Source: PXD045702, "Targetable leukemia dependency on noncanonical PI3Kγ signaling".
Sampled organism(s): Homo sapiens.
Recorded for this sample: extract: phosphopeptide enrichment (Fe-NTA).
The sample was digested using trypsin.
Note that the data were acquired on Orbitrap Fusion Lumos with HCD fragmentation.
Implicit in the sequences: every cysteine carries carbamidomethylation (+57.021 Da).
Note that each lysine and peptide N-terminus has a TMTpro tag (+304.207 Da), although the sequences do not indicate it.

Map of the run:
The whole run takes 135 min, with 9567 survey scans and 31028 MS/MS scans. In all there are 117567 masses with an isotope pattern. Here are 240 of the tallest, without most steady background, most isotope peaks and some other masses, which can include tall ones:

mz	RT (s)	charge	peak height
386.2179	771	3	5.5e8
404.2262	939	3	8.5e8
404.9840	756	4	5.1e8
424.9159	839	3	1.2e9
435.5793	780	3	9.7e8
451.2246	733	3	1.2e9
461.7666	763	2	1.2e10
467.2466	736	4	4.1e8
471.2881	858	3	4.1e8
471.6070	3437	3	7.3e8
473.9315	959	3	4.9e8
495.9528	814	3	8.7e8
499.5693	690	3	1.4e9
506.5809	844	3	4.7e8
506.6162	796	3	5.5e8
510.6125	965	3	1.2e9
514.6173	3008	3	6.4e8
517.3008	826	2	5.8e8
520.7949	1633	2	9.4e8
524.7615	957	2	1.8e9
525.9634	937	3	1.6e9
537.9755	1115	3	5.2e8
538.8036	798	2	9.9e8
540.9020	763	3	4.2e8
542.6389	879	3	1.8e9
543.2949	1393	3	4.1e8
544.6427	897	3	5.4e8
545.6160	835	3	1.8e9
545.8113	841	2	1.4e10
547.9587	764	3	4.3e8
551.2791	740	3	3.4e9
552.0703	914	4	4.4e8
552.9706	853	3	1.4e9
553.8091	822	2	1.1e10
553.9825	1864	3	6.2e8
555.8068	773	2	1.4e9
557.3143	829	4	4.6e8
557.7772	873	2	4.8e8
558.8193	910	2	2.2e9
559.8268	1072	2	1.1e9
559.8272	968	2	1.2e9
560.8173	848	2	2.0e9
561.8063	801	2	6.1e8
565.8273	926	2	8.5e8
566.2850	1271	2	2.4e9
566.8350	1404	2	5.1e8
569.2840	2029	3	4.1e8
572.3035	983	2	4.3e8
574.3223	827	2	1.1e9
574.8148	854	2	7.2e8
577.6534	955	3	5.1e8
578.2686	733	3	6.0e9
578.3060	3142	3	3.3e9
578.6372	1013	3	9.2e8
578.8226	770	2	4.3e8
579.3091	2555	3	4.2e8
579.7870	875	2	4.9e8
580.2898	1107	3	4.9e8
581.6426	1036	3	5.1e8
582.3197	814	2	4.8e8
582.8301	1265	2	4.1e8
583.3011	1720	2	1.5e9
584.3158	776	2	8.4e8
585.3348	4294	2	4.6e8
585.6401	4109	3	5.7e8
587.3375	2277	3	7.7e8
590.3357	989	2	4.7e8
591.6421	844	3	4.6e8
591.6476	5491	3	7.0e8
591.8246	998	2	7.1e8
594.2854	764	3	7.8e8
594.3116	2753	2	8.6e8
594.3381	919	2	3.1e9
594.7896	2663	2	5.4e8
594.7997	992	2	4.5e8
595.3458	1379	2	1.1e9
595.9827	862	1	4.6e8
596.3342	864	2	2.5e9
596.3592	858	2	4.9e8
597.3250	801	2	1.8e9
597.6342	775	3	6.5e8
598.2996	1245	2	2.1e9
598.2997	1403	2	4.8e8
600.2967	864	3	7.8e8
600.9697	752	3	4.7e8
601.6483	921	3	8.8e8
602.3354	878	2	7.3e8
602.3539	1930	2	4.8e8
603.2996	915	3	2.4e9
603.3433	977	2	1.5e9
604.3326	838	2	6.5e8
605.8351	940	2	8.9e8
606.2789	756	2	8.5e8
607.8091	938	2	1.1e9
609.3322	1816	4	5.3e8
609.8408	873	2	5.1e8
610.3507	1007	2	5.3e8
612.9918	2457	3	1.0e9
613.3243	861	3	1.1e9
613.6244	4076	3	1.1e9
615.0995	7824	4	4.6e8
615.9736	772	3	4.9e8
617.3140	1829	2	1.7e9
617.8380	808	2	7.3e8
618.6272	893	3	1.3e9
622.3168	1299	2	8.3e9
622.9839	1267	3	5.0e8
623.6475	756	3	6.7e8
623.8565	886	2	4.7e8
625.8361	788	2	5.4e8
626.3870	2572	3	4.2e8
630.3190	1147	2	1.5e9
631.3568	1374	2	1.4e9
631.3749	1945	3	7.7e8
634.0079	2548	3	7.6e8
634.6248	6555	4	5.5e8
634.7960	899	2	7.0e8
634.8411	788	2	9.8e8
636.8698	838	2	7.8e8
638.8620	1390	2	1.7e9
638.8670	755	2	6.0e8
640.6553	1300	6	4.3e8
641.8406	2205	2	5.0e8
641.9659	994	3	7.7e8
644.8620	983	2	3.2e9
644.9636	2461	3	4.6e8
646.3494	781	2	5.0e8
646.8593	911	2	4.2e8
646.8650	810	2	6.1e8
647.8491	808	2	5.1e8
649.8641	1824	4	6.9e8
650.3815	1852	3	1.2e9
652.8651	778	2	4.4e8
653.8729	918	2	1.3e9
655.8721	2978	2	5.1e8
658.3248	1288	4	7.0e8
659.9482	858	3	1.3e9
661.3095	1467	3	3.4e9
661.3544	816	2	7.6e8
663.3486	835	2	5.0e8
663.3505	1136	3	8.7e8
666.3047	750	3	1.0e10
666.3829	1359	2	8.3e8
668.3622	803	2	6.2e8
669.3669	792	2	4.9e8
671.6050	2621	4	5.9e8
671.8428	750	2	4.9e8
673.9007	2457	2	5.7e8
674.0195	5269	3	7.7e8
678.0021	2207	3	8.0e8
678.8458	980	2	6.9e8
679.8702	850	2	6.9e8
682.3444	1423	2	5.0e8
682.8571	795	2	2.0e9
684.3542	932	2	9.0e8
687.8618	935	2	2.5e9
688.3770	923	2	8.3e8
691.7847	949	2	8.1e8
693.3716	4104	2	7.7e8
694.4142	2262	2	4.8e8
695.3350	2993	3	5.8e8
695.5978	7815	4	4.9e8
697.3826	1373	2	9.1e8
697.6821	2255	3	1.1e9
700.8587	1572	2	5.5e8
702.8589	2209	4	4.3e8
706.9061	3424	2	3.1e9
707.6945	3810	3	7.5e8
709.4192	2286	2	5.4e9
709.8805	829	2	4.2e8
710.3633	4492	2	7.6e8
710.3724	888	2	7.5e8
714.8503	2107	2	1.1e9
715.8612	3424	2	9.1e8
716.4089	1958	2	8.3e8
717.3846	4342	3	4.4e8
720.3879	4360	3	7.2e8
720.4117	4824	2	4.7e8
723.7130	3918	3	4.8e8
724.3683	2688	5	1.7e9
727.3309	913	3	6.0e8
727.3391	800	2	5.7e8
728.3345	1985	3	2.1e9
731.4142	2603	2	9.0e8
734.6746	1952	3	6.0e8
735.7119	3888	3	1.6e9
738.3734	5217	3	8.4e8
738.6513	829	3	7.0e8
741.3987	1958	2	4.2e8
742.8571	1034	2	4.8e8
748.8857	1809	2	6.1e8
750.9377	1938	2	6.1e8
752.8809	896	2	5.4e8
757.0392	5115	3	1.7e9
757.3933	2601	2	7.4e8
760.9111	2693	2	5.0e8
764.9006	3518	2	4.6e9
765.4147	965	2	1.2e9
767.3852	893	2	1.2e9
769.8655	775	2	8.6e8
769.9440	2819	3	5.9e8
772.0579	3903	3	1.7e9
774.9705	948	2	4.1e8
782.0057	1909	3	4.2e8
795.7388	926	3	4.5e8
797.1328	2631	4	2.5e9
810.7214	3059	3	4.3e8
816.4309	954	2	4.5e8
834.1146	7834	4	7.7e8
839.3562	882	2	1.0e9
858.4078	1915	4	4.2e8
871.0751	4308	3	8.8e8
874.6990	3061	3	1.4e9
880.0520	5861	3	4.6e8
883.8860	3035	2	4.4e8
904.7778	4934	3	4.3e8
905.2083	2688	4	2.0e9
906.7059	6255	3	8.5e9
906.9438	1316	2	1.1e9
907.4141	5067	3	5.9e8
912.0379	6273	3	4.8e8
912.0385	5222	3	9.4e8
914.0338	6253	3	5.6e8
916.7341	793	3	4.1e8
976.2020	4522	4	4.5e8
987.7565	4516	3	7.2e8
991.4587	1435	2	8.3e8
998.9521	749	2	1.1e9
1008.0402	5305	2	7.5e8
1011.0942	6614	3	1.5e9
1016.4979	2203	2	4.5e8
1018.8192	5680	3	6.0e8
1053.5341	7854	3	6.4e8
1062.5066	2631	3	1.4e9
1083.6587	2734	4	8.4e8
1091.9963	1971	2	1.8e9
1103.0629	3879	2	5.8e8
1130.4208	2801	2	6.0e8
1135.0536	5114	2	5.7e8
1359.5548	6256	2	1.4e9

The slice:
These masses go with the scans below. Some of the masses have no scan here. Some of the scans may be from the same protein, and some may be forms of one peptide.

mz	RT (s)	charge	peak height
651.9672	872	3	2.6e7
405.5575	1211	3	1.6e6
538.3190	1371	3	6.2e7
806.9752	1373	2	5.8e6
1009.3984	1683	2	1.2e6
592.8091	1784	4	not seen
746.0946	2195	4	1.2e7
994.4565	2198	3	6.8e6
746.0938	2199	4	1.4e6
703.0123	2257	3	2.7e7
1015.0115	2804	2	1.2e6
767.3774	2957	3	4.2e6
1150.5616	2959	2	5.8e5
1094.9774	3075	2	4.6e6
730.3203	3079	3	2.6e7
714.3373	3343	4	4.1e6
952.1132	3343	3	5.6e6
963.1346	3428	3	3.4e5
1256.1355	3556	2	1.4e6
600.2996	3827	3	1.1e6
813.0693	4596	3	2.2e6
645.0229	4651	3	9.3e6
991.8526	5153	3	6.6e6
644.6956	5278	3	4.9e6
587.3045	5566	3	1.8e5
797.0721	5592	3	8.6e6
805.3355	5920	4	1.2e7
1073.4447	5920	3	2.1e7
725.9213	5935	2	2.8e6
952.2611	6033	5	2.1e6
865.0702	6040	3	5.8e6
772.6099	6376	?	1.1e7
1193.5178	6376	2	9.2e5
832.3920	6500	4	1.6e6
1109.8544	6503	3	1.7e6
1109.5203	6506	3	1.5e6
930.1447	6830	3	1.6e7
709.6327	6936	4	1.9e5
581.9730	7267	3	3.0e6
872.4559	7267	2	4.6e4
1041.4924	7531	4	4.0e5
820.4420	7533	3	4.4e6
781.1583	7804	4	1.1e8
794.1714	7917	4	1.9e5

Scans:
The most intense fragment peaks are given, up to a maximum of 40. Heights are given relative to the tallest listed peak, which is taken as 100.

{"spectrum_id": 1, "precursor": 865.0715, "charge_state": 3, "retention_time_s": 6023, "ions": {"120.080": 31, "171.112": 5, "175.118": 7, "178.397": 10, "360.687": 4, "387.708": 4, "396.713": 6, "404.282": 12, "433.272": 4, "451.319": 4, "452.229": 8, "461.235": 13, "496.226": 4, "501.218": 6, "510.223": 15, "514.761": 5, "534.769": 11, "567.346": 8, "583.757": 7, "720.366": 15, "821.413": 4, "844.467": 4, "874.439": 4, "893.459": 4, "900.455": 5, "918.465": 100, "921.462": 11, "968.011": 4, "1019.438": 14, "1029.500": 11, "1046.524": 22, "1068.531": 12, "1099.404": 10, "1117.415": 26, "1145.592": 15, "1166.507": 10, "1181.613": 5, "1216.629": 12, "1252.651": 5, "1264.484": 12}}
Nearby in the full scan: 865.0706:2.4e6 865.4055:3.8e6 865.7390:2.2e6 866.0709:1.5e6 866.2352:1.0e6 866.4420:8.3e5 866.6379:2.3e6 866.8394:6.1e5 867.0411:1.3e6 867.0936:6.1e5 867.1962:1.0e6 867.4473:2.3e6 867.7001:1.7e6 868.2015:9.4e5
Ions assigned: 175.118: y1, 720.366: y6, 360.687: y6^2, 821.413: y7, 918.465: y8, 1046.524: y9, 1145.592: y10, 1216.629: y11, 404.282: b1, 567.346: b2, 1117.415: b6, 1264.484: b7, 900.455: y8-18, 1029.500: y9-17, 514.761: y9-18^2, 1019.438: b6-98, 1099.404: b6-18, 1166.507: b7-98, 171.112: internal AV, 461.235: internal EFLA, 120.080: Imm-F
Best hit: VYS[Phospho]S[Phospho]SEFLAVQPTPTFAER [moderate]; VYS[Phospho]SS[Phospho]EFLAVQPTPTFAER [very low]; VYSS[Phospho]S[Phospho]EFLAVQPTPTFAER [very low]
The site of the modification is ambiguous.

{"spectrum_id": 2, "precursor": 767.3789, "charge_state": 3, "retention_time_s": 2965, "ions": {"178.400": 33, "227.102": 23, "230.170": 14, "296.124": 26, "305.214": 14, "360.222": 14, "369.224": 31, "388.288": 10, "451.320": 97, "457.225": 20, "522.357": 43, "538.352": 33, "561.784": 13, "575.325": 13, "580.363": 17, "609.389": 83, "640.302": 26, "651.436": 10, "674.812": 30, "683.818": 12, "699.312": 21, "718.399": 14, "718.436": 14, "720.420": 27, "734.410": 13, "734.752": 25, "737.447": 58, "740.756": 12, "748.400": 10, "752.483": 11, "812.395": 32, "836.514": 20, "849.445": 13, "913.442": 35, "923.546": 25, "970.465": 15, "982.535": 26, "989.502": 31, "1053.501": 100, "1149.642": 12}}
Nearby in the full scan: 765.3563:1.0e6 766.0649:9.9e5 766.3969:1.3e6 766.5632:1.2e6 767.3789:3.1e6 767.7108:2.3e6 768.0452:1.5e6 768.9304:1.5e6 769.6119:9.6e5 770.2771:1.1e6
Ions assigned: 451.320: y1, 522.357: y2, 609.389: y3, 737.447: y4, 369.224: y4^2, 836.514: y5, 923.546: y6, 1149.642: y8, 575.325: y8^2, 699.312: b3, 812.395: b4, 913.442: b5, 970.465: b6, 720.420: y4-17, 360.222: y4-18^2, 748.400: b4-64, 849.445: b5-64, 1053.501: b7-98, 227.102: internal PE, 305.214: cleaved tag
Best hit: SCM[Oxidation]LTGT[Phospho]PESVQSAK [very high]

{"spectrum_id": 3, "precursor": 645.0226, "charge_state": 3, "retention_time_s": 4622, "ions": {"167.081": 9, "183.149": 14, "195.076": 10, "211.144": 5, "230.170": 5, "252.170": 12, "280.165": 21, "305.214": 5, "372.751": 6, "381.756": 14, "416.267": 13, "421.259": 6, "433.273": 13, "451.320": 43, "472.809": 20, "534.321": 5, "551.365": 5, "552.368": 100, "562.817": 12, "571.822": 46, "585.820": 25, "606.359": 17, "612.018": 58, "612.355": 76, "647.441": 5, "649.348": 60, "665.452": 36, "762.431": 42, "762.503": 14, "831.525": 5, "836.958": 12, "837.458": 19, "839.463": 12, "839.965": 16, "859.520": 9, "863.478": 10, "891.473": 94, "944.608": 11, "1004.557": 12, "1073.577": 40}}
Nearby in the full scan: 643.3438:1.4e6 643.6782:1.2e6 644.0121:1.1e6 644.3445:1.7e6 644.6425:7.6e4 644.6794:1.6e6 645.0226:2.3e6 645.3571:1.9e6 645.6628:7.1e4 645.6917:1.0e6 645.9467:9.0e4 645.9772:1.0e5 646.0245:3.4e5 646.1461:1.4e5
Ions assigned: 451.320: y1, 552.368: y2, 665.452: y3, 762.503: y4, 381.756: y4^2, 433.273: b1, 534.321: b2, 649.348: b3, 762.431: b4, 891.473: b5, 1004.557: b6, 647.441: y3-18, 372.751: y4-18^2, 831.525: y5-98, 416.267: y5-98^2, 944.608: y6-98, 472.809: y6-98^2, 1073.577: b7-98, 863.478: a5, 183.149: internal PL-28, 211.144: internal PL, 305.214: cleaved tag
Best hit: QTDLELS[Phospho]PLTK [very high]

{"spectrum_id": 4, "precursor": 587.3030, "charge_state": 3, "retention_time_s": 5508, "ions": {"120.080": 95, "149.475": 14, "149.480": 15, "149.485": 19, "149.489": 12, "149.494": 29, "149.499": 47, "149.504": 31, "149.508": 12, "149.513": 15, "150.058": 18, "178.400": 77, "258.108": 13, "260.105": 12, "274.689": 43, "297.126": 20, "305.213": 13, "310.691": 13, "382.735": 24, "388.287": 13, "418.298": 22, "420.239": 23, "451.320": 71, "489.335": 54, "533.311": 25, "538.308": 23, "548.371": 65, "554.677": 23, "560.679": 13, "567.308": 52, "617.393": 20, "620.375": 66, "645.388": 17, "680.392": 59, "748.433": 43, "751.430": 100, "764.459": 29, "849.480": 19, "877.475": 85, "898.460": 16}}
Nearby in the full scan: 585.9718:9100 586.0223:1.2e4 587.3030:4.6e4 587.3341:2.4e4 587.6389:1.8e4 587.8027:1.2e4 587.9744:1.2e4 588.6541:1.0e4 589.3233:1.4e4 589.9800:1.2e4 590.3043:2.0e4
Ions assigned: 451.320: y1, 548.371: y2, 274.689: y2^2, 420.239: b1, 567.308: b2, 680.392: b3, 751.430: b4, 898.460: b5, 617.393: y3-98, 764.459: y4-98, 382.735: y4-98^2, 120.080: Imm-F, 305.213: cleaved tag
Best hit: DFLAM[Oxidation]FS[Phospho]PK [very high]

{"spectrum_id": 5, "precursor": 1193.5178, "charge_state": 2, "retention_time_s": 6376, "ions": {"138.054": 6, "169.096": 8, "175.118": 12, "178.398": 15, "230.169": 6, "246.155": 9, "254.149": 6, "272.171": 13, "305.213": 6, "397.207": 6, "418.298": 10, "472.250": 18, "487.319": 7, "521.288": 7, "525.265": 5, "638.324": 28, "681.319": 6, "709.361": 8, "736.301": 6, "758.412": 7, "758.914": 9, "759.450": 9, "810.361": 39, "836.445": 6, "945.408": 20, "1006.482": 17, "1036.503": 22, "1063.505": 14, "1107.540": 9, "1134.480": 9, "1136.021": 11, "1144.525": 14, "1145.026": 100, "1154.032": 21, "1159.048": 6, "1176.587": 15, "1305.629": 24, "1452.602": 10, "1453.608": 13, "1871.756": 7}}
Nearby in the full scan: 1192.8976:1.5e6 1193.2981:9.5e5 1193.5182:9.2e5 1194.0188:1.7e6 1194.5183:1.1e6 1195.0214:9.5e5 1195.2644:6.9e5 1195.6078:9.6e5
Ions assigned: 175.118: y1, 945.408: y6, 1452.602: y10, 418.298: b1, 487.319: b2-98, 836.445: b5-98, 1144.525: precursor-98^2, 305.213: cleaved tag, 1453.608: y10 13C
Best hit: LS[Phospho]FSDTYQDYEEYWR [low]; LSFS[Phospho]DTYQDYEEYWR [very low]
The site of the modification is ambiguous.

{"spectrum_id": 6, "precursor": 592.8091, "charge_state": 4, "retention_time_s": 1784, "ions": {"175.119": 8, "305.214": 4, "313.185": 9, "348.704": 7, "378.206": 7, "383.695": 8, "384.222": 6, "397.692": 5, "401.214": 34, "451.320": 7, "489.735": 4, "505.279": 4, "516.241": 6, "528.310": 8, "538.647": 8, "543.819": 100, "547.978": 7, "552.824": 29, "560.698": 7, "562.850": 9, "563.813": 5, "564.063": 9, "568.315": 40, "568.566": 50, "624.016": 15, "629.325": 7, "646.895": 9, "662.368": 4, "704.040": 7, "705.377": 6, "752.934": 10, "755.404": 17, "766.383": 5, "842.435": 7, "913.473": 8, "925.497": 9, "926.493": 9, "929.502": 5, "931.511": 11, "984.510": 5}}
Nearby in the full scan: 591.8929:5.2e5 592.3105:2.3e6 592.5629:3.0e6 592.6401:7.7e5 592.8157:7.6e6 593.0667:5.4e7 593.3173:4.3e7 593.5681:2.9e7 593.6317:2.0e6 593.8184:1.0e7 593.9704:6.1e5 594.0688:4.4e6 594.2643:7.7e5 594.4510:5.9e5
Ions assigned: 175.119: y1, 401.214: y3, 516.241: y4, 629.325: y5, 766.383: y6, 383.695: y6^2, 489.735: y8^2, 562.850: b6^2, 984.510: b13^2, 646.895: b8-98^2, 752.934: b10-98^2, 568.315: precursor-98^4, 305.214: cleaved tag, 568.566: precursor-98^4 13C
Best hit: ATASGKVS[Phospho]PDHLDPER [high]

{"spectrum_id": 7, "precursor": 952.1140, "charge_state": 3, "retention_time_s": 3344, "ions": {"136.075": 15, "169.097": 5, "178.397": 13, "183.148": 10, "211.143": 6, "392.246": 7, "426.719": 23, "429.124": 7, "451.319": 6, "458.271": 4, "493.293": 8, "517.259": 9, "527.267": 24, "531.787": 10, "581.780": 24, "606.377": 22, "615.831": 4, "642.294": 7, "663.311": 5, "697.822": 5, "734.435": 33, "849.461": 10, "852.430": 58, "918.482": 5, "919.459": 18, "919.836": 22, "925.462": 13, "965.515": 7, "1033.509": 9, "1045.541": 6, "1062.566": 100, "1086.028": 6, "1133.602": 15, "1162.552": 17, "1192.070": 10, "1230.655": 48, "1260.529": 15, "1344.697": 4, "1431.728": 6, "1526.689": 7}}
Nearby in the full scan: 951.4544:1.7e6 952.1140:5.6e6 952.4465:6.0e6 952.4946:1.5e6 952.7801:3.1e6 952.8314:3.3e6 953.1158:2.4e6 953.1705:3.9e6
Ions assigned: 527.267: y4, 642.294: y5, 852.430: y7, 426.719: y7^2, 965.515: y8, 1062.566: y9, 531.787: y9^2, 1133.602: y10, 1230.655: y11, 615.831: y11^2, 1344.697: y12, 1431.728: y13, 392.246: b1, 493.293: b2, 606.377: b3, 734.435: b4, 849.461: b5, 1260.529: b8, 1045.541: y9-17, 918.482: b6-98, 1033.509: b7-98, 1162.552: b8-98, 1526.689: b11-98, 919.459: precursor-98^3, 169.097: internal PA, 183.148: internal PL-28, 211.143: internal PL, 136.075: Imm-Y
Best hit: STLQDS[Phospho]DEYSNPAPLPLDQHSR [very high]

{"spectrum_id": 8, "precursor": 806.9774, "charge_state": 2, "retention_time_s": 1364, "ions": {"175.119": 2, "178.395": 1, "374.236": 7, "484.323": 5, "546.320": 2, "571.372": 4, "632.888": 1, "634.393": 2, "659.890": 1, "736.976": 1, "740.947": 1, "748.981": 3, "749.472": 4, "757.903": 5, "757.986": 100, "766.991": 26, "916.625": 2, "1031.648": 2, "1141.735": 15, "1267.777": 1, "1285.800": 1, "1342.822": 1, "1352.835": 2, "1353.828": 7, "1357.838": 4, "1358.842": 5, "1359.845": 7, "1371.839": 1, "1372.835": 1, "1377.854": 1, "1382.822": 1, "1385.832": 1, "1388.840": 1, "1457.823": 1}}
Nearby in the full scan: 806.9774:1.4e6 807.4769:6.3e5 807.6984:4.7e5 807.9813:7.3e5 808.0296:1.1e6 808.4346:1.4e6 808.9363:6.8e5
Ions assigned: 175.119: y1, 484.323: y4, 916.625: y5, 1141.735: y7, 571.372: y7^2, 1031.648: b4-98, 757.986: precursor-98^2
Best hit: S[Phospho]PQKPIVR [very high]

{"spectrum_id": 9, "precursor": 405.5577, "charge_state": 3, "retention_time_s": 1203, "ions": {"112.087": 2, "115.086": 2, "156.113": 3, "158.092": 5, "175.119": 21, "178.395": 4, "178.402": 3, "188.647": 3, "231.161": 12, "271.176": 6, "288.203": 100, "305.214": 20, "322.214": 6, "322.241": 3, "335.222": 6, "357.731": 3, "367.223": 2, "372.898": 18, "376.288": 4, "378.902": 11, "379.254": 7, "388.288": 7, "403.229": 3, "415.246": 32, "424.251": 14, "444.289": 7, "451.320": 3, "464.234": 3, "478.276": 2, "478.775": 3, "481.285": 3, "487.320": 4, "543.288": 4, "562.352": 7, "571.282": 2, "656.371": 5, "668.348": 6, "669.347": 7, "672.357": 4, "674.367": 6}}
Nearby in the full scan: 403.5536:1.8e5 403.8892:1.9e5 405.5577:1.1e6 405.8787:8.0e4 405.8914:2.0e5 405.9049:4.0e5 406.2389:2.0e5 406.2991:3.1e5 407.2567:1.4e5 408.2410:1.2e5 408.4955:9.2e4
Ions assigned: 175.119: y1, 288.203: y2, 403.229: y3, 231.161: b1^2, 464.234: b5^2, 158.092: y1-17, 271.176: y2-17, 543.288: y5-98, 656.371: y6-98, 322.214: b3-98^2, 357.731: b4-98^2, 415.246: b5-98^2, 372.898: precursor-98^3, 112.087: Imm-R-17, 305.214: cleaved tag
Best hit: RLS[Phospho]ADIR [very high]

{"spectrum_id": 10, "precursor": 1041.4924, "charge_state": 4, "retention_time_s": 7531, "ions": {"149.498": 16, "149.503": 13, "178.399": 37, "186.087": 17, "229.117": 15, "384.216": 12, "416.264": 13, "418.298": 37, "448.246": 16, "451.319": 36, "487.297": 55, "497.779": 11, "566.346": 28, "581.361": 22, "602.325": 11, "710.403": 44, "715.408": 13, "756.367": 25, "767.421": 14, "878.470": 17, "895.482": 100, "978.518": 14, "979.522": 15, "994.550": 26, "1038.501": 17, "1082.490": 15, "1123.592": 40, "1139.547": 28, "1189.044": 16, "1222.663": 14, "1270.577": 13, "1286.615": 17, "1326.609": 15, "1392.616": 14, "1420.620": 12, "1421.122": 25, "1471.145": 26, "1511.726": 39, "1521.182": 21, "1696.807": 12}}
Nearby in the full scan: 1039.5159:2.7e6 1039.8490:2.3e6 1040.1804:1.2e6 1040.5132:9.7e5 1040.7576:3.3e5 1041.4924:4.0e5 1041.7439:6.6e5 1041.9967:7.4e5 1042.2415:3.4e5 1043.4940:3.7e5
Ions assigned: 416.264: y4, 487.297: y5, 602.325: y6, 715.408: y7, 878.470: y8, 1038.501: y9, 1139.547: y10, 1286.615: y11, 1511.726: y14, 756.367: y14^2, 1696.807: y16, 1420.620: y26^2, 1471.145: y27^2, 418.298: b1, 581.361: b2, 710.403: b3, 767.421: b4, 895.482: b5, 994.550: b6, 1123.592: b7, 1222.663: b8, 186.087: internal GQ, 229.117: internal VE, 1421.122: y26^2 13C
Best hit: IYEGQVEVTGDEYNVESIDGQPGAFTCYLDAGLAR with a sodium ion in place of a proton (+21.982 Da) (unlocalised) [high]

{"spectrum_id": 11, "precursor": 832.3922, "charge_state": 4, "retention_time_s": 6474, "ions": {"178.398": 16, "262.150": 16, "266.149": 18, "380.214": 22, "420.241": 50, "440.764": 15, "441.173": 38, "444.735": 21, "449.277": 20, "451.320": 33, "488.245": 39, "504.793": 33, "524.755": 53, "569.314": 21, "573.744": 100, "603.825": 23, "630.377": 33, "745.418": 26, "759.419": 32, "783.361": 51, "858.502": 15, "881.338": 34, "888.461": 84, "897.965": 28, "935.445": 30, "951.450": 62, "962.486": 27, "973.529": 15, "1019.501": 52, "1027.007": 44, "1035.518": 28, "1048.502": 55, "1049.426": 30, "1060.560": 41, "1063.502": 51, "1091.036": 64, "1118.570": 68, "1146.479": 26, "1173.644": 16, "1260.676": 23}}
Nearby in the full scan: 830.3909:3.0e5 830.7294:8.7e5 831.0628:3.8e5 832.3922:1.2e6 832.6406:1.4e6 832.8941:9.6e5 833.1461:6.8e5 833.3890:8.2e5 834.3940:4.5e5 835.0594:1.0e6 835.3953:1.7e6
Ions assigned: 262.150: y2, 488.245: y4, 881.338: y7, 441.173: y7^2, 1049.426: y9, 1146.479: y10, 573.744: y10^2, 420.241: b1, 630.377: b3, 759.419: b4, 888.461: b5, 1019.501: b6, 1118.570: b7, 897.965: b13^2, 962.486: b14^2, 1027.007: b15^2, 1091.036: b16^2, 783.361: y7-98, 951.450: y9-98, 1048.502: y10-98, 524.755: y10-98^2, 266.149: internal PPA
Best hit: DPLEEMVPLSHLEEEQPPAPES[Phospho]PESR [very high]

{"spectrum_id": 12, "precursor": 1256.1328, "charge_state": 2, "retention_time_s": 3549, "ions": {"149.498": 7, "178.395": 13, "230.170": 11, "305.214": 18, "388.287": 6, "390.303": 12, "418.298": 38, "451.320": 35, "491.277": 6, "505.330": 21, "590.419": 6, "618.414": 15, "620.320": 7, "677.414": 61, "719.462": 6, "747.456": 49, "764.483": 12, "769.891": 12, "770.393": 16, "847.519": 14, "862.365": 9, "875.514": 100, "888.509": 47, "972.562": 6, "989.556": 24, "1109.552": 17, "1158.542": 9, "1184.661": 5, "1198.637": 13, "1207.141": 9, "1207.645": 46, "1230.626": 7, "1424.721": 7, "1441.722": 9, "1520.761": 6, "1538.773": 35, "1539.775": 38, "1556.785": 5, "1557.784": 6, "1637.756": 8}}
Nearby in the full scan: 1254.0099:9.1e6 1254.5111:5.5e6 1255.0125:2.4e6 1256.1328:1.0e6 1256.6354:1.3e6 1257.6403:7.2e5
Ions assigned: 451.320: y1, 677.414: y3, 888.509: y5, 989.556: y6, 418.298: b1, 505.330: b2, 618.414: b3, 747.456: b4, 875.514: b5, 972.562: b6, 1230.626: y9-98, 1441.722: y11-98, 1538.773: y12-98, 769.891: y12-98^2, 1424.721: b11-98, 390.303: a1, 590.419: a3, 719.462: a4, 847.519: a5, 1207.141: precursor-98^2, 305.214: cleaved tag, 770.393: y12-98^2 13C, 1539.775: y12-98 13C
Best hit: ISLEQPPNGS[Phospho]DTPNPEK [very high]

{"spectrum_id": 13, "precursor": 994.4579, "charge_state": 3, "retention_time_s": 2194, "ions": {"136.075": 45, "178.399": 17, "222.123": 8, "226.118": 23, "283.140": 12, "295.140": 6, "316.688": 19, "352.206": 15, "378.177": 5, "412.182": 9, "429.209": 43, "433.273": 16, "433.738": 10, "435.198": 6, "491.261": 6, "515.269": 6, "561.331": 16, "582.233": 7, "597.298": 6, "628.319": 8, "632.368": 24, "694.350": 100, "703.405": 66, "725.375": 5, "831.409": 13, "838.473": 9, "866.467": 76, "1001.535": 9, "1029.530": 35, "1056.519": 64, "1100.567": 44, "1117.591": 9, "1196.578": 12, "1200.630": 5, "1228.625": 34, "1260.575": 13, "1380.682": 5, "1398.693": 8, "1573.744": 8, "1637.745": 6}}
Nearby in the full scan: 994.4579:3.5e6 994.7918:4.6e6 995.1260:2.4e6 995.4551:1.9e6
Ions assigned: 429.209: y4, 597.298: y6, 694.350: y7, 831.409: y8, 1056.519: y10, 1260.575: y12, 433.273: b1, 561.331: b2, 632.368: b3, 703.405: b4, 866.467: b5, 1029.530: b6, 1100.567: b7, 1228.625: b8, 412.182: y4-17, 1196.578: y12-64, 1398.693: b10-98, 838.473: a5, 1001.535: a6, 1200.630: a8, 226.118: internal PQ, 283.140: internal PQG, 491.261: internal PPAPQ, 628.319: internal PQHPPA, 136.075: Imm-Y
Best hit: QQAAYYAQTS[Phospho]PQGM[Oxidation]PQHPPAPQGQ [high]; QQAAYYAQT[Phospho]SPQGM[Oxidation]PQHPPAPQGQ [very low]
The site of the modification is ambiguous.

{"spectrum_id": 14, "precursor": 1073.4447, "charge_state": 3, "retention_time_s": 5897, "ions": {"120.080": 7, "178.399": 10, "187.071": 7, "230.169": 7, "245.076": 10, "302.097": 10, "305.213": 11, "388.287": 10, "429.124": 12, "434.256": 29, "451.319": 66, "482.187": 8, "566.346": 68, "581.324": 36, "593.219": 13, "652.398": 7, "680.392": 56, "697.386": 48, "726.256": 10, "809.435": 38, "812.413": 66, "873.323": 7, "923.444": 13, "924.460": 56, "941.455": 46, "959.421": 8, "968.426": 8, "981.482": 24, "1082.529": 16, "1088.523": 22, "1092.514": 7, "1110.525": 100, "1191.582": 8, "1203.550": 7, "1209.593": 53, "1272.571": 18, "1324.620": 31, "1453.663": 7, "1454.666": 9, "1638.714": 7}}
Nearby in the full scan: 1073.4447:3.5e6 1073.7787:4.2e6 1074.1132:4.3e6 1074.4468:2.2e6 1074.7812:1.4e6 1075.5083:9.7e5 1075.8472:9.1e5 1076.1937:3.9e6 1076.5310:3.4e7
Ions assigned: 451.319: y1, 566.346: y2, 697.386: y3, 812.413: y4, 941.455: y5, 1088.523: y6, 1203.550: y7, 434.256: b1, 581.324: b2, 680.392: b3, 809.435: b4, 924.460: b5, 981.482: b6, 1110.525: b7, 1209.593: b8, 1324.620: b9, 1453.663: b10, 923.444: y5-18, 1272.571: y8-98, 1092.514: b7-18, 1191.582: b8-18, 652.398: a3, 1082.529: a7, 187.071: internal GE, 245.076: internal ED, 302.097: internal EDG, 120.080: Imm-F, 305.213: cleaved tag, 1454.666: b10 13C
Best hit: EFVEDGEVDES[Phospho]DIS[Phospho]DFEDMDK [very high]

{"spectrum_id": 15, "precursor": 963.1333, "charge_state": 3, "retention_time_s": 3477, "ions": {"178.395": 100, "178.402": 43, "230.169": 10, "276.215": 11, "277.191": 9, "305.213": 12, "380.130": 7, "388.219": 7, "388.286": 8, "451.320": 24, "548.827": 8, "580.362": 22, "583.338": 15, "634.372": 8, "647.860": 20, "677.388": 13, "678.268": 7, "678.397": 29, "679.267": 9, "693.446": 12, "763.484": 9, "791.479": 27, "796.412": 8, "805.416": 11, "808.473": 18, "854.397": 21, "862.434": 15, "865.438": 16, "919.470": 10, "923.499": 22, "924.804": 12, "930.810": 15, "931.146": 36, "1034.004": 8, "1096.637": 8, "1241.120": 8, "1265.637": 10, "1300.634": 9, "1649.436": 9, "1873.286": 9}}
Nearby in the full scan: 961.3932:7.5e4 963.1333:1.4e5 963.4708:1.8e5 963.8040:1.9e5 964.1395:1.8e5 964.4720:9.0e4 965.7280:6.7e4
Ions assigned: no ion series assigned
Best hit: not identified

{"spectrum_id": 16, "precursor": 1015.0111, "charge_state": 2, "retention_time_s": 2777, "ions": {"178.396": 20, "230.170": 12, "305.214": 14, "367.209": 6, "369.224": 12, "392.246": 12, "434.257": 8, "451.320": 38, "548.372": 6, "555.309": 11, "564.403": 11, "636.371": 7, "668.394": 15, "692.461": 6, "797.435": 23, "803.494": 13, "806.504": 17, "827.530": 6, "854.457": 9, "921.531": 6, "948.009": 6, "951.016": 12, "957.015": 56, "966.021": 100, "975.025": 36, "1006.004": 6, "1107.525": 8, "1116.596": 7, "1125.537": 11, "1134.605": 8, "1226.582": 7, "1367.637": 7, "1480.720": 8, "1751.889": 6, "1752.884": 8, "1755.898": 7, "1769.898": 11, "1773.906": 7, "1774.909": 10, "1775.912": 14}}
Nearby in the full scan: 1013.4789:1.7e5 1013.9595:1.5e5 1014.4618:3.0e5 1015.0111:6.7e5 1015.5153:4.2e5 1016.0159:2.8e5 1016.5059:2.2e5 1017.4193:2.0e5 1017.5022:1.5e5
Ions assigned: 451.320: y1, 564.403: y2, 692.461: y3, 806.504: y4, 921.531: y5, 392.246: b1, 555.309: b2, 668.394: b3, 797.435: b4, 854.457: b5, 1134.605: y8-98, 1125.537: b8-98, 1367.637: b10-98, 1480.720: b11-98, 966.021: precursor-98^2, 1006.004: precursor-18^2, 305.214: cleaved tag
Best hit: SYLEGSS[Phospho]DNQLK [low]; SYLEGS[Phospho]SDNQLK [low]
The site of the modification is ambiguous.

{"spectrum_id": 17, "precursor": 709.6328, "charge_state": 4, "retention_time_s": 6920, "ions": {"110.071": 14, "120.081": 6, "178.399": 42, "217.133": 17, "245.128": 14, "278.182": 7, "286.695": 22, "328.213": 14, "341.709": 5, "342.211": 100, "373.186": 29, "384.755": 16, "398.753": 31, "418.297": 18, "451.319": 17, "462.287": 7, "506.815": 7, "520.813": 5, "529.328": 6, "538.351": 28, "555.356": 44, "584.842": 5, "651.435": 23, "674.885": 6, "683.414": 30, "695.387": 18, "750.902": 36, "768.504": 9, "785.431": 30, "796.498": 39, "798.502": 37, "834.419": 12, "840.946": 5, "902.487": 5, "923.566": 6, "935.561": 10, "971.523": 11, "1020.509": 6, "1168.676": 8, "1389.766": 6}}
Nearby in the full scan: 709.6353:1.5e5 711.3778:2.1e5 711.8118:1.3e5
Ions assigned: 451.319: y1, 538.351: y2, 651.435: y3, 798.502: y4, 935.561: y5, 1389.766: y9, 695.387: y9^2, 834.419: y11^2, 1020.509: y14^2, 418.297: b1, 555.356: b2, 278.182: b2^2, 683.414: b3, 342.211: b3^2, 796.498: b4, 398.753: b4^2, 520.813: b6^2, 1168.676: b7, 584.842: b7^2, 785.431: y11-98^2, 971.523: y14-98^2, 674.885: b9-98^2, 768.504: a4, 217.133: internal PF-28, 245.128: internal PF, 373.186: internal PFQ, 110.071: Imm-H, 120.081: Imm-F
Best hit: LHQLPFQPT[Phospho]PDELHFLSK [very high]

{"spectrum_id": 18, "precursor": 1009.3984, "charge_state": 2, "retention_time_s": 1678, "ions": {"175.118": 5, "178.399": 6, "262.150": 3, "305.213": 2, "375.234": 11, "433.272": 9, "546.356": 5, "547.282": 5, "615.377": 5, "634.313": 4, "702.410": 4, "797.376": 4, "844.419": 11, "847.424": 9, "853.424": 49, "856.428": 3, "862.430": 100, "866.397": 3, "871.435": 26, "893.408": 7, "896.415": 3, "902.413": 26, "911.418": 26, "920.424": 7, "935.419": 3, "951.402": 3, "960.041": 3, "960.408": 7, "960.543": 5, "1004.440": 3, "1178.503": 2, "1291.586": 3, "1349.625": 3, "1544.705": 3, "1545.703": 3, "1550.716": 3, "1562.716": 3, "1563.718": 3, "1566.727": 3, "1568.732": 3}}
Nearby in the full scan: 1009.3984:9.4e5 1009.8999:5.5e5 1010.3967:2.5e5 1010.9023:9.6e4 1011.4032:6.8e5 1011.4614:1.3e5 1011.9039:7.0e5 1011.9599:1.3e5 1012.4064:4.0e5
Ions assigned: 175.118: y1, 262.150: y2, 375.234: y3, 547.282: y5, 634.313: y6, 797.376: y7, 433.272: b1, 546.356: b2, 866.397: y8-98, 615.377: b3-98, 702.410: b4-98, 960.408: precursor-98^2, 305.213: cleaved tag
Best hit: QLS[Phospho]SS[Phospho]SS[Phospho]YSGDISR [very low]; QLS[Phospho]SSS[Phospho]S[Phospho]YSGDISR [very low]; QLS[Phospho]SS[Phospho]S[Phospho]SYSGDISR [very low]; QLSS[Phospho]S[Phospho]SS[Phospho]YSGDISR [very low]
The site of the modification is ambiguous.

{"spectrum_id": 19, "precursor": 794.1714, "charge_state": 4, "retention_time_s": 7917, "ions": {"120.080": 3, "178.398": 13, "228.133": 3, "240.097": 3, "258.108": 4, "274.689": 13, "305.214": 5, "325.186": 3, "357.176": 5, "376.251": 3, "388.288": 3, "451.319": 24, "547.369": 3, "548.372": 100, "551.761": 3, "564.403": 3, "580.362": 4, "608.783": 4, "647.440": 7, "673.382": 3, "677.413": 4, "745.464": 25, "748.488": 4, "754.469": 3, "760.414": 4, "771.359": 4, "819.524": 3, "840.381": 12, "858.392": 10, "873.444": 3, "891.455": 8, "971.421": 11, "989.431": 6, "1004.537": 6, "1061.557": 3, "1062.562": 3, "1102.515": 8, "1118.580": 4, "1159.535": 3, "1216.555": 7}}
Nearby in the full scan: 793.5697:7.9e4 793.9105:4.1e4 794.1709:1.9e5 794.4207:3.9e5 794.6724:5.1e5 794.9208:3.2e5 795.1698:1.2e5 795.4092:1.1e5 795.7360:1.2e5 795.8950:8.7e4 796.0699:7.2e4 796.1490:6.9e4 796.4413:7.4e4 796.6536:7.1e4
Ions assigned: 451.319: y1, 548.372: y2, 274.689: y2^2, 647.440: y3, 748.488: y4, 819.524: y5, 376.251: b1, 771.359: b4, 858.392: b5, 989.431: b6, 1102.515: b7, 1159.535: b8, 1216.555: b9, 673.382: b4-98, 760.414: b5-98, 840.381: b5-18, 891.455: b6-98, 971.421: b6-18, 1004.537: b7-98, 1061.557: b8-98, 1118.580: b9-98, 228.133: internal LGG, 240.097: internal EQ-18, 258.108: internal EQ, 357.176: internal LQD, 305.214: cleaved tag, 1062.562: b8-98 13C
Best hit: AS[Phospho]LDSMLGGLEQELQDLGIATVPK [very high]

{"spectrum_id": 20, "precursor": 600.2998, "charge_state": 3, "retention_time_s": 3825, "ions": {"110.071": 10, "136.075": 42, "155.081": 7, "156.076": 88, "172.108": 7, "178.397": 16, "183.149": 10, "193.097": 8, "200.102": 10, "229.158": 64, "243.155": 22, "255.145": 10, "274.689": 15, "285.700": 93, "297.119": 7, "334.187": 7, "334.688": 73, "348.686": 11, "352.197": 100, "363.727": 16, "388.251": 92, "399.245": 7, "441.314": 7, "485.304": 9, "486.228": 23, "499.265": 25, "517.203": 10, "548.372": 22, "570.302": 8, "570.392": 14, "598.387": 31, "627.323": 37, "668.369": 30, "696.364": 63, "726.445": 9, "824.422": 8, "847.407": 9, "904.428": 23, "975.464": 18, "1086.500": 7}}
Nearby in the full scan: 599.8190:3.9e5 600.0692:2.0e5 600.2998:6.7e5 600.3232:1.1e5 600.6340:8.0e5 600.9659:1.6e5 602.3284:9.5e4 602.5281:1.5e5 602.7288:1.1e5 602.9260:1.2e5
Ions assigned: 156.076: y1, 255.145: y2, 352.197: y3, 499.265: y4, 570.302: y5, 627.323: y6, 847.407: y8, 904.428: y9, 975.464: y10, 486.228: b1, 696.364: b3, 824.422: b4, 334.187: y3-18, 1086.500: y11-17, 485.304: b2-98, 598.387: b3-98, 726.445: b4-98, 668.369: a3, 172.108: internal QA-28, 200.102: internal QA, 110.071: Imm-H, 136.075: Imm-Y
Best hit: T[Phospho]PIQAGGYGAFPVH [very high]

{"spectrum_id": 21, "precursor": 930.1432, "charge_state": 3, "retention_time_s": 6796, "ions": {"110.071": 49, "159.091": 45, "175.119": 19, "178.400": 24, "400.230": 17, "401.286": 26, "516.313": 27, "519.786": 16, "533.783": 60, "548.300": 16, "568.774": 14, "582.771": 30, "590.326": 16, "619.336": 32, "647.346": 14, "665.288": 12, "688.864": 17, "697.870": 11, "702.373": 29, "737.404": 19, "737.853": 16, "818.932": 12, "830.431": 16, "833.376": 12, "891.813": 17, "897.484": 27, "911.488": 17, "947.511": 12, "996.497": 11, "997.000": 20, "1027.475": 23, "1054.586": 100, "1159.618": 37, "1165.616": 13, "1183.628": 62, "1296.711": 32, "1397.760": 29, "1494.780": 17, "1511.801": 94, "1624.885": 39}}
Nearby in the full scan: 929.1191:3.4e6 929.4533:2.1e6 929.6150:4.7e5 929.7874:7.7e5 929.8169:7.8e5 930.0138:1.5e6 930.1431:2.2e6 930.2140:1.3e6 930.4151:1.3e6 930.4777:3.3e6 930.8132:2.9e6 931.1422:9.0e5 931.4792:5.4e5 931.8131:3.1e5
Ions assigned: 175.119: y1, 401.286: y3, 516.313: y4, 1054.586: y9, 1183.628: y10, 1296.711: y11, 1397.760: y12, 1511.801: y13, 1624.885: y14, 1027.475: b7, 582.771: b8^2, 1165.616: y10-18, 1494.780: y13-17, 548.300: b3-98, 619.336: b4-98, 830.431: b6-98, 533.783: b8-98^2, 590.326: b9-98^2, 647.346: b10-98^2, 697.870: b11-98^2, 737.853: b11-18^2, 818.932: b13-98^2, 897.484: precursor-98^3, 110.071: Imm-H
Best hit: S[Phospho]SSAPNVHINTIEPVNIDDLIR [low]; SSS[Phospho]APNVHINTIEPVNIDDLIR [very low]; SS[Phospho]SAPNVHINTIEPVNIDDLIR [very low]
The site of the modification is ambiguous.

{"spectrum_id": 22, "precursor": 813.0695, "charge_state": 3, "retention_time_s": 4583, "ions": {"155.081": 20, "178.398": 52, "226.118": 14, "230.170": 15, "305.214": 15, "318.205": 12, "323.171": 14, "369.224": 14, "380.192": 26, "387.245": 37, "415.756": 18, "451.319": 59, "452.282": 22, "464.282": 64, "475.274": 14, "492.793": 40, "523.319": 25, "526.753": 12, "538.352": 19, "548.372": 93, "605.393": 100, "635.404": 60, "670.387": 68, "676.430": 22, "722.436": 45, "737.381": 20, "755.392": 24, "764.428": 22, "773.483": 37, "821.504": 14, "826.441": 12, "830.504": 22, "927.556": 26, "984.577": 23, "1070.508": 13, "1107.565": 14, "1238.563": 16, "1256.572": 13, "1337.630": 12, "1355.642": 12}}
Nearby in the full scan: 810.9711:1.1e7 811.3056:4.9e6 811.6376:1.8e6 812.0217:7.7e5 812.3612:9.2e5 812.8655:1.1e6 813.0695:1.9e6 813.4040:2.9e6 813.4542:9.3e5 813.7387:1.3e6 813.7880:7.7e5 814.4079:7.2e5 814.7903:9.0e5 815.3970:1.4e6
Ions assigned: 451.319: y1, 548.372: y2, 605.393: y3, 676.430: y4, 773.483: y5, 387.245: y5^2, 830.504: y6, 415.756: y6^2, 927.556: y7, 464.282: y7^2, 984.577: y8, 492.793: y8^2, 452.282: b1, 523.319: b2, 670.387: b3, 826.441: b5-98, 1070.508: b7-98, 1256.572: b9-98, 1355.642: b10-98, 155.081: internal GP, 226.118: internal GPA, 323.171: internal PGPA, 380.192: internal PGPAG, 305.214: cleaved tag
Best hit: FAFSS[Phospho]EDEGVGPGPAGPK [low]; FAFS[Phospho]SEDEGVGPGPAGPK [low]
The site of the modification is ambiguous.

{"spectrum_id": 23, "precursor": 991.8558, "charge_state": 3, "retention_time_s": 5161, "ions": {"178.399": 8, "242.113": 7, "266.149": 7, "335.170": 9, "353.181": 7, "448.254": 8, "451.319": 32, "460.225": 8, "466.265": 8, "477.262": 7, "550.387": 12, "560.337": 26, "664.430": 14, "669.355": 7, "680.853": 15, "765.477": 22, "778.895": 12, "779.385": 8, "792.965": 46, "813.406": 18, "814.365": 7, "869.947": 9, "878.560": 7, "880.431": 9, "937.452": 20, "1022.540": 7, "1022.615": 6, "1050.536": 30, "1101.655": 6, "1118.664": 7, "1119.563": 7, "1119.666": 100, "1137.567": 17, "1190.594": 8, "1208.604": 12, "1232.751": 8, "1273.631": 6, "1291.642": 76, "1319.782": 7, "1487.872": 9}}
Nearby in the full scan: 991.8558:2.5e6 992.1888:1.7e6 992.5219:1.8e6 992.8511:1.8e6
Ions assigned: 451.319: y1, 550.387: y2, 664.430: y3, 765.477: y4, 878.560: y5, 1022.615: y7, 1119.666: y8, 560.337: y8^2, 1232.751: y9, 1319.782: y10, 1487.872: y12, 792.965: y13^2, 477.262: b2, 779.385: b6, 880.431: b7, 937.452: b8, 1050.536: b9, 1137.567: b10, 1208.604: b11, 1101.655: y8-18, 1119.563: b10-18, 1190.594: b11-18, 1291.642: b12-98, 1022.540: a9, 242.113: internal PGS, 266.149: internal PPA, 353.181: internal PPAS, 466.265: internal PPASL
Best hit: GDGGSTTGLSAT[Phospho]PPASLPGSLTNVK [very high]

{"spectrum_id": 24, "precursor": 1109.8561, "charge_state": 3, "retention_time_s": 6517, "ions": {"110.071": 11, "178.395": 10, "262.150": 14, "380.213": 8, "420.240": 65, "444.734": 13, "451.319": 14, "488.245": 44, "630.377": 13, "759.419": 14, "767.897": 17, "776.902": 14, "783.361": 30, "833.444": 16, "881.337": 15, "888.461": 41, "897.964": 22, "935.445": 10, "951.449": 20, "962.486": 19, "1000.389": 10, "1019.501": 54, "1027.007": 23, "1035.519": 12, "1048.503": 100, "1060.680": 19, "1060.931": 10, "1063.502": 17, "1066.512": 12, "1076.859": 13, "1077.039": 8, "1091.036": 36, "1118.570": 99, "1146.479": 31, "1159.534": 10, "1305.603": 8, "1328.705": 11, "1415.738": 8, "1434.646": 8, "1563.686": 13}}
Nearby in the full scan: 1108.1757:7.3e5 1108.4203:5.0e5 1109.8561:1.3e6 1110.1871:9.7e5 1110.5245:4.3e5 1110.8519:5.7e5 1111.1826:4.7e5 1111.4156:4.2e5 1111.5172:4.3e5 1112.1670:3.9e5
Ions assigned: 262.150: y2, 488.245: y4, 881.337: y7, 1146.479: y10, 420.240: b1, 630.377: b3, 759.419: b4, 888.461: b5, 1019.501: b6, 1118.570: b7, 1328.705: b9, 1415.738: b10, 776.902: b11^2, 833.444: b12^2, 897.964: b13^2, 962.486: b14^2, 1027.007: b15^2, 1091.036: b16^2, 783.361: y7-98, 951.449: y9-98, 1048.503: y10-98, 1305.603: y12-98, 1434.646: y13-98, 1563.686: y14-98, 767.897: b11-18^2, 1076.859: precursor-98^3, 110.071: Imm-H
Best hit: DPLEEMVPLSHLEEEQPPAPES[Phospho]PESR isolated at M+1 [very high]

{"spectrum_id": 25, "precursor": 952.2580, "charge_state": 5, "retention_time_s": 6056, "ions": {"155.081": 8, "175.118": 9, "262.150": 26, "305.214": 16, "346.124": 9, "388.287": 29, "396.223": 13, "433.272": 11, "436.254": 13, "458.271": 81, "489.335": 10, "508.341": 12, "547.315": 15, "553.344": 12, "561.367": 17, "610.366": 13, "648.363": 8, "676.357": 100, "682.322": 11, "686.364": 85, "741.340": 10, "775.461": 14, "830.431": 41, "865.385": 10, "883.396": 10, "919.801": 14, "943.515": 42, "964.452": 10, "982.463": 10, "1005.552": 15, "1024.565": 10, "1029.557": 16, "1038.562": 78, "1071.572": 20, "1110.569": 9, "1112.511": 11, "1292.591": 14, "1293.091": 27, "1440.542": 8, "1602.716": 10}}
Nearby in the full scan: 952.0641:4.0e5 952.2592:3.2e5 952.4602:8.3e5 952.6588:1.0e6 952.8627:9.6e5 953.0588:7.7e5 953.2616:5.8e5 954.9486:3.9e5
Ions assigned: 175.118: y1, 262.150: y2, 458.271: y4, 686.364: y6, 1440.542: y12, 433.272: b1, 547.315: b2, 676.357: b3, 830.431: b5, 943.515: b6, 1071.572: b7, 1038.562: b13^2, 1112.511: y10-98, 1602.716: y14-98, 1292.591: y23-98^2, 1029.557: b13-18^2, 648.363: a3, 155.081: internal PG, 346.124: internal TED, 396.223: internal PGLQ, 436.254: internal PPLQ, 561.367: internal QK, 682.322: internal PPLQMD, 775.461: internal DVQK, 305.214: cleaved tag, 1293.091: y23-98^2 13C
Best hit: QNEPGLQTEDVQKPPLQMDNSVFLDDDS[Phospho]NQPMPVSR [high]

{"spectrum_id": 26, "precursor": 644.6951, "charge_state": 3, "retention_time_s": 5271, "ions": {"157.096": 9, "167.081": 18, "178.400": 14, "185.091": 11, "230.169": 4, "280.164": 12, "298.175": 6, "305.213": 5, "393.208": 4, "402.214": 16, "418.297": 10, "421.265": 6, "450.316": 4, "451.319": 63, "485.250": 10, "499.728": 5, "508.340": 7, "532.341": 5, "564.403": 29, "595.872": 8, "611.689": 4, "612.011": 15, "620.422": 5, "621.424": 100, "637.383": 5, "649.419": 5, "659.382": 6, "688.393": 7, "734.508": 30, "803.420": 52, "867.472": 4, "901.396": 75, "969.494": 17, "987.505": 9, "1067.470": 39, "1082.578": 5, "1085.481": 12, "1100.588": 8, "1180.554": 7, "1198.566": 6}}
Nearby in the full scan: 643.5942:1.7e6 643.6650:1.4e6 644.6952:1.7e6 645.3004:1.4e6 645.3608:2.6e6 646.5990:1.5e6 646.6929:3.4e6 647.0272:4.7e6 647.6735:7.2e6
Ions assigned: 451.319: y1, 564.403: y2, 621.424: y3, 734.508: y4, 418.297: b1, 532.341: b2, 901.396: b5, 1085.481: b7, 1198.566: b8, 688.393: b4-98, 803.420: b5-98, 987.505: b7-98, 1067.470: b7-18, 1100.588: b8-98, 1180.554: b8-18, 157.096: internal PS-28, 167.081: internal PS-18, 185.091: internal PS, 280.164: internal PSL-18, 298.175: internal PSL, 305.213: cleaved tag
Best hit: LNSS[Phospho]DPSLIGLK [low]; LNS[Phospho]SDPSLIGLK [low]
The site of the modification is ambiguous.

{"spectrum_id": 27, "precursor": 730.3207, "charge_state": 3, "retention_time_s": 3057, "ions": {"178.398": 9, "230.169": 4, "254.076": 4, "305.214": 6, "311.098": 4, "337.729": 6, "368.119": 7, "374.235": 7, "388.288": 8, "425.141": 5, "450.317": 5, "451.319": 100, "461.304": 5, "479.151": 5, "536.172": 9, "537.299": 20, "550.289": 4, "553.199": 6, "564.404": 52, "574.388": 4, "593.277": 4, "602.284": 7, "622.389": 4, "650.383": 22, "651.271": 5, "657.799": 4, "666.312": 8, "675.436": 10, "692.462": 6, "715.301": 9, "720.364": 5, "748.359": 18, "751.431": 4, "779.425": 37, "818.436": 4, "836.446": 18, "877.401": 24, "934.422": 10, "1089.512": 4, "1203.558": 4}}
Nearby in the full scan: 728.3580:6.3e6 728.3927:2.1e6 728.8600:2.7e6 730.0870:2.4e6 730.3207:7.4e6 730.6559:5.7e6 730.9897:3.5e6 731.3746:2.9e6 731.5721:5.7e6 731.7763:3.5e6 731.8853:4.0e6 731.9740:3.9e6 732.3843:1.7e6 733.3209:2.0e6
Ions assigned: 451.319: y1, 564.404: y2, 692.462: y3, 748.359: b3, 877.401: b4, 934.422: b5, 675.436: y3-17, 537.299: b2-98, 650.383: b3-98, 779.425: b4-98, 836.446: b5-98, 720.364: a3, 305.214: cleaved tag
Best hit: S[Phospho]YLEGS[Phospho]S[Phospho]DNQLK [very high]

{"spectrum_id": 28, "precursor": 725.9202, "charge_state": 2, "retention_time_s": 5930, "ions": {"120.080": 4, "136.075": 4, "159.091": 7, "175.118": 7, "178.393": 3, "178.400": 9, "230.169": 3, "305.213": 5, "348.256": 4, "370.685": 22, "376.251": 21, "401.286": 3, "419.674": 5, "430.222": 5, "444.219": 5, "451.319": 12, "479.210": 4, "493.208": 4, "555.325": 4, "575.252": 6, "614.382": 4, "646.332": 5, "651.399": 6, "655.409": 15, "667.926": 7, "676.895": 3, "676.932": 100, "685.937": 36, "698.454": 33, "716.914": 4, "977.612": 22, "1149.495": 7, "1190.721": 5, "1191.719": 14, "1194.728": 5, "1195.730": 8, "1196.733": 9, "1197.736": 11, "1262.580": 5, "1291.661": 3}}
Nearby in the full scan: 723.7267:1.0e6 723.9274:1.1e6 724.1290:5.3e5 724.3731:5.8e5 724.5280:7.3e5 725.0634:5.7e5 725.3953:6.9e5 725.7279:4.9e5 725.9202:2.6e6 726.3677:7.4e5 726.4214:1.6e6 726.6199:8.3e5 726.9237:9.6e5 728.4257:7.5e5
Ions assigned: 175.118: y1, 401.286: y3, 698.454: y6, 376.251: b1, 977.612: y9-98, 655.409: b4-98, 348.256: a1, 676.932: precursor-98^2, 716.914: precursor-18^2, 305.213: cleaved tag
Best hit: APLS[Phospho]PSLLIR [high]

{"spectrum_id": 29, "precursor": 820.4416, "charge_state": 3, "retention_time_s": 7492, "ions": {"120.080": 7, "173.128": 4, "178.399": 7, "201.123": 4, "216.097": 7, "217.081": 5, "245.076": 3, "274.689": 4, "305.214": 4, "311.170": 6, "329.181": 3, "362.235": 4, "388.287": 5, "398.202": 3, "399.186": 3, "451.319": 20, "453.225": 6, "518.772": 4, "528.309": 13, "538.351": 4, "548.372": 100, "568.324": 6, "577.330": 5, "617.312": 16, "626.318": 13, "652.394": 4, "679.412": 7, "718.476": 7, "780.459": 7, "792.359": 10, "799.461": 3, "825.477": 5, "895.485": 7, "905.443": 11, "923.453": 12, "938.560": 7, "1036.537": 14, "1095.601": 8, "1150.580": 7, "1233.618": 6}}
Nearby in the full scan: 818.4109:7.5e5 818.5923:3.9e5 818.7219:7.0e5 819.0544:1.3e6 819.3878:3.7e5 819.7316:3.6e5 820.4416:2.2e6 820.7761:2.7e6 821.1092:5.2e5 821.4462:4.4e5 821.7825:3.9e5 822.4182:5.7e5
Ions assigned: 451.319: y1, 548.372: y2, 274.689: y2^2, 679.412: y3, 780.459: y4, 895.485: y5, 1095.601: y7, 825.477: y12^2, 362.235: b1, 923.453: b6, 1036.537: b7, 1150.580: b8, 528.309: b3-98, 792.359: b5-18, 905.443: b6-18, 938.560: b7-98, 1233.618: b9-18, 173.128: internal SL-28, 201.123: internal SL, 216.097: internal NT, 217.081: internal DT, 311.170: internal LNT-18, 329.181: internal LNT, 305.214: cleaved tag
Best hit: GPS[Phospho]PSLLNTISLDTMPK [very high]

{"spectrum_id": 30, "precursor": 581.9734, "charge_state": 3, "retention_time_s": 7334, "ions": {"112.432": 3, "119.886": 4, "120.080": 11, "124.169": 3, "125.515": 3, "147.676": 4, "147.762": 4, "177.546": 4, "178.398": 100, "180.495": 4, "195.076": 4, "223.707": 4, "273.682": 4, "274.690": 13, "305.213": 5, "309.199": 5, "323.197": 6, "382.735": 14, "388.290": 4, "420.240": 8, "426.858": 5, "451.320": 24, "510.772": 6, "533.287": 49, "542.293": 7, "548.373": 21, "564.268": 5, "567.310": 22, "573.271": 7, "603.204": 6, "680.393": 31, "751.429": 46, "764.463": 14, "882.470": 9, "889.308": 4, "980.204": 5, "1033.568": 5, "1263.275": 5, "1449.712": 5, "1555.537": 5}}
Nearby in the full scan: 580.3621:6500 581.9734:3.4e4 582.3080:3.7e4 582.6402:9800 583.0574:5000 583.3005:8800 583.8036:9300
Relative to scan 4, the neutral mass is about 15.99 Da lighter. Shared peaks include scan 4's b1, b2, b3, b4, y1, y2 and y2^2. Shifted by that mass: scan 4's b5 to 882.470.
Ions assigned: 451.320: y1, 548.373: y2, 274.690: y2^2, 420.240: b1, 567.310: b2, 680.393: b3, 751.429: b4, 882.470: b5, 309.199: y3-98^2, 764.463: y4-98, 382.735: y4-98^2, 120.080: Imm-F, 305.213: cleaved tag
Best hit: DFLAMFS[Phospho]PK [very high]

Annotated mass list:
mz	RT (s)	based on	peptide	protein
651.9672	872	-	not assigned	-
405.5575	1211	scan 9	RLS[Phospho]ADIR	MAST3
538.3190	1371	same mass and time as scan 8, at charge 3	S[Phospho]PQKPIVR	BRAF
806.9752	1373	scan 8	S[Phospho]PQKPIVR	BRAF
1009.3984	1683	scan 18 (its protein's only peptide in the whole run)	QLS[Phospho]SS[Phospho]SS[Phospho]YSGDISR (site uncertain)	ABCC1 (rests on one peptide)
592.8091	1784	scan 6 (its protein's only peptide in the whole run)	ATASGKVS[Phospho]PDHLDPER	ZFYVE26 (rests on one peptide)
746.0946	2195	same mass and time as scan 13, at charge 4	QQAAYYAQTS[Phospho]PQGM[Oxidation]PQHPPAPQGQ (site uncertain)	FUBP1
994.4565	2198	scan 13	QQAAYYAQTS[Phospho]PQGM[Oxidation]PQHPPAPQGQ (site uncertain)	FUBP1
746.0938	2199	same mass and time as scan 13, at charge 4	QQAAYYAQTS[Phospho]PQGM[Oxidation]PQHPPAPQGQ (site uncertain)	FUBP1
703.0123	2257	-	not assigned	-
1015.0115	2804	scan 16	SYLEGSS[Phospho]DNQLK (site uncertain)	DDX20
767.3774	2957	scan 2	SCM[Oxidation]LTGT[Phospho]PESVQSAK	FUBP1
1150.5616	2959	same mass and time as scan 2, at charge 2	SCM[Oxidation]LTGT[Phospho]PESVQSAK	FUBP1
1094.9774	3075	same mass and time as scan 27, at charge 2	S[Phospho]YLEGS[Phospho]S[Phospho]DNQLK	DDX20
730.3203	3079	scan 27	S[Phospho]YLEGS[Phospho]S[Phospho]DNQLK	DDX20
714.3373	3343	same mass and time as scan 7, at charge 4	STLQDS[Phospho]DEYSNPAPLPLDQHSR	LPXN
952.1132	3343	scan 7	STLQDS[Phospho]DEYSNPAPLPLDQHSR	LPXN
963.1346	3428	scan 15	not assigned	-
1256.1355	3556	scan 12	ISLEQPPNGS[Phospho]DTPNPEK	DDX20
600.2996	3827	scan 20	T[Phospho]PIQAGGYGAFPVH	BRAF
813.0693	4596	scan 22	FAFSS[Phospho]EDEGVGPGPAGPK (site uncertain)	MAST3
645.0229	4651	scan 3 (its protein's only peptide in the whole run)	QTDLELS[Phospho]PLTK	SKA2 (rests on one peptide)
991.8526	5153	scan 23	GDGGSTTGLSAT[Phospho]PPASLPGSLTNVK	BRAF
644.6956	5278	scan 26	LNSS[Phospho]DPSLIGLK (site uncertain)	DDX20
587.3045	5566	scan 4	DFLAM[Oxidation]FS[Phospho]PK	LPXN
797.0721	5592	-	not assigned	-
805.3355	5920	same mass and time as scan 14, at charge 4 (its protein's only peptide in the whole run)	EFVEDGEVDES[Phospho]DIS[Phospho]DFEDMDK	MAK16 (rests on one peptide)
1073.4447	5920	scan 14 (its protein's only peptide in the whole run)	EFVEDGEVDES[Phospho]DIS[Phospho]DFEDMDK	MAK16 (rests on one peptide)
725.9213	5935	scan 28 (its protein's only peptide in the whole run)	APLS[Phospho]PSLLIR	PPP1R15A (rests on one peptide)
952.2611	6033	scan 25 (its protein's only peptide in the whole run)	QNEPGLQTEDVQKPPLQMDNSVFLDDDS[Phospho]NQPMPVSR	C1orf174 (rests on one peptide)
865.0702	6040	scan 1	VYS[Phospho]S[Phospho]SEFLAVQPTPTFAER (site uncertain)	MAST3
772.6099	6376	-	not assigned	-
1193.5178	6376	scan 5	LS[Phospho]FSDTYQDYEEYWR (site uncertain)	DDX20
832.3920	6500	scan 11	DPLEEMVPLSHLEEEQPPAPES[Phospho]PESR	MAST3
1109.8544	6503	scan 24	DPLEEMVPLSHLEEEQPPAPES[Phospho]PESR isolated at M+1	MAST3
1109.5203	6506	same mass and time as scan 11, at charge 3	DPLEEMVPLSHLEEEQPPAPES[Phospho]PESR	MAST3
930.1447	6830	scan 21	S[Phospho]SSAPNVHINTIEPVNIDDLIR (site uncertain)	BRAF
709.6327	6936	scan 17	LHQLPFQPT[Phospho]PDELHFLSK	MAST3
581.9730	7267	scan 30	DFLAMFS[Phospho]PK	LPXN
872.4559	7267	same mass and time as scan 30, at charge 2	DFLAMFS[Phospho]PK	LPXN
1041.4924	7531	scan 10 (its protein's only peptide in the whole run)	IYEGQVEVTGDEYNVESIDGQPGAFTCYLDAGLAR + a sodium ion in place of a proton (+21.982 Da) (site open)	RPL5 (rests on one peptide)
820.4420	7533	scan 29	GPS[Phospho]PSLLNTISLDTMPK	MAST3
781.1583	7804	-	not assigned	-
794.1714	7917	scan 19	AS[Phospho]LDSMLGGLEQELQDLGIATVPK	LPXN

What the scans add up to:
- Scans 1, 9, 11, 17, 22, 24 and 29: 6 peptides of Microtubule-associated serine/threonine-protein kinase 3 (MAST3, O60307). These scans cover residues 113-130, 327-352, 707-725, 745-751 and 772-806 of its 1309 residues.
- Scans 2 and 13: 2 peptides of Far upstream element-binding protein 1 (FUBP1, Q96AE4). These scans cover residues 147-161 and 621-644 of its 644 residues.
- Scans 4, 7, 19 and 30: 3 peptides of Leupaxin (LPXN, O60711). These scans cover residues 14-35, 126-149 and 261-269 of its 386 residues.
- Scans 5, 12, 16, 26 and 27: 4 peptides of Probable ATP-dependent RNA helicase DDX20 (DDX20, Q9UHI6). These scans cover residues 266-277, 672-683, 694-710 and 764-778 of its 824 residues.
- Scans 8, 20, 21 and 23: 4 peptides of Serine/threonine-protein kinase B-raf (BRAF, P15056). These scans cover residues 151-158, 363-384, 390-414 and 753-766 of its 766 residues.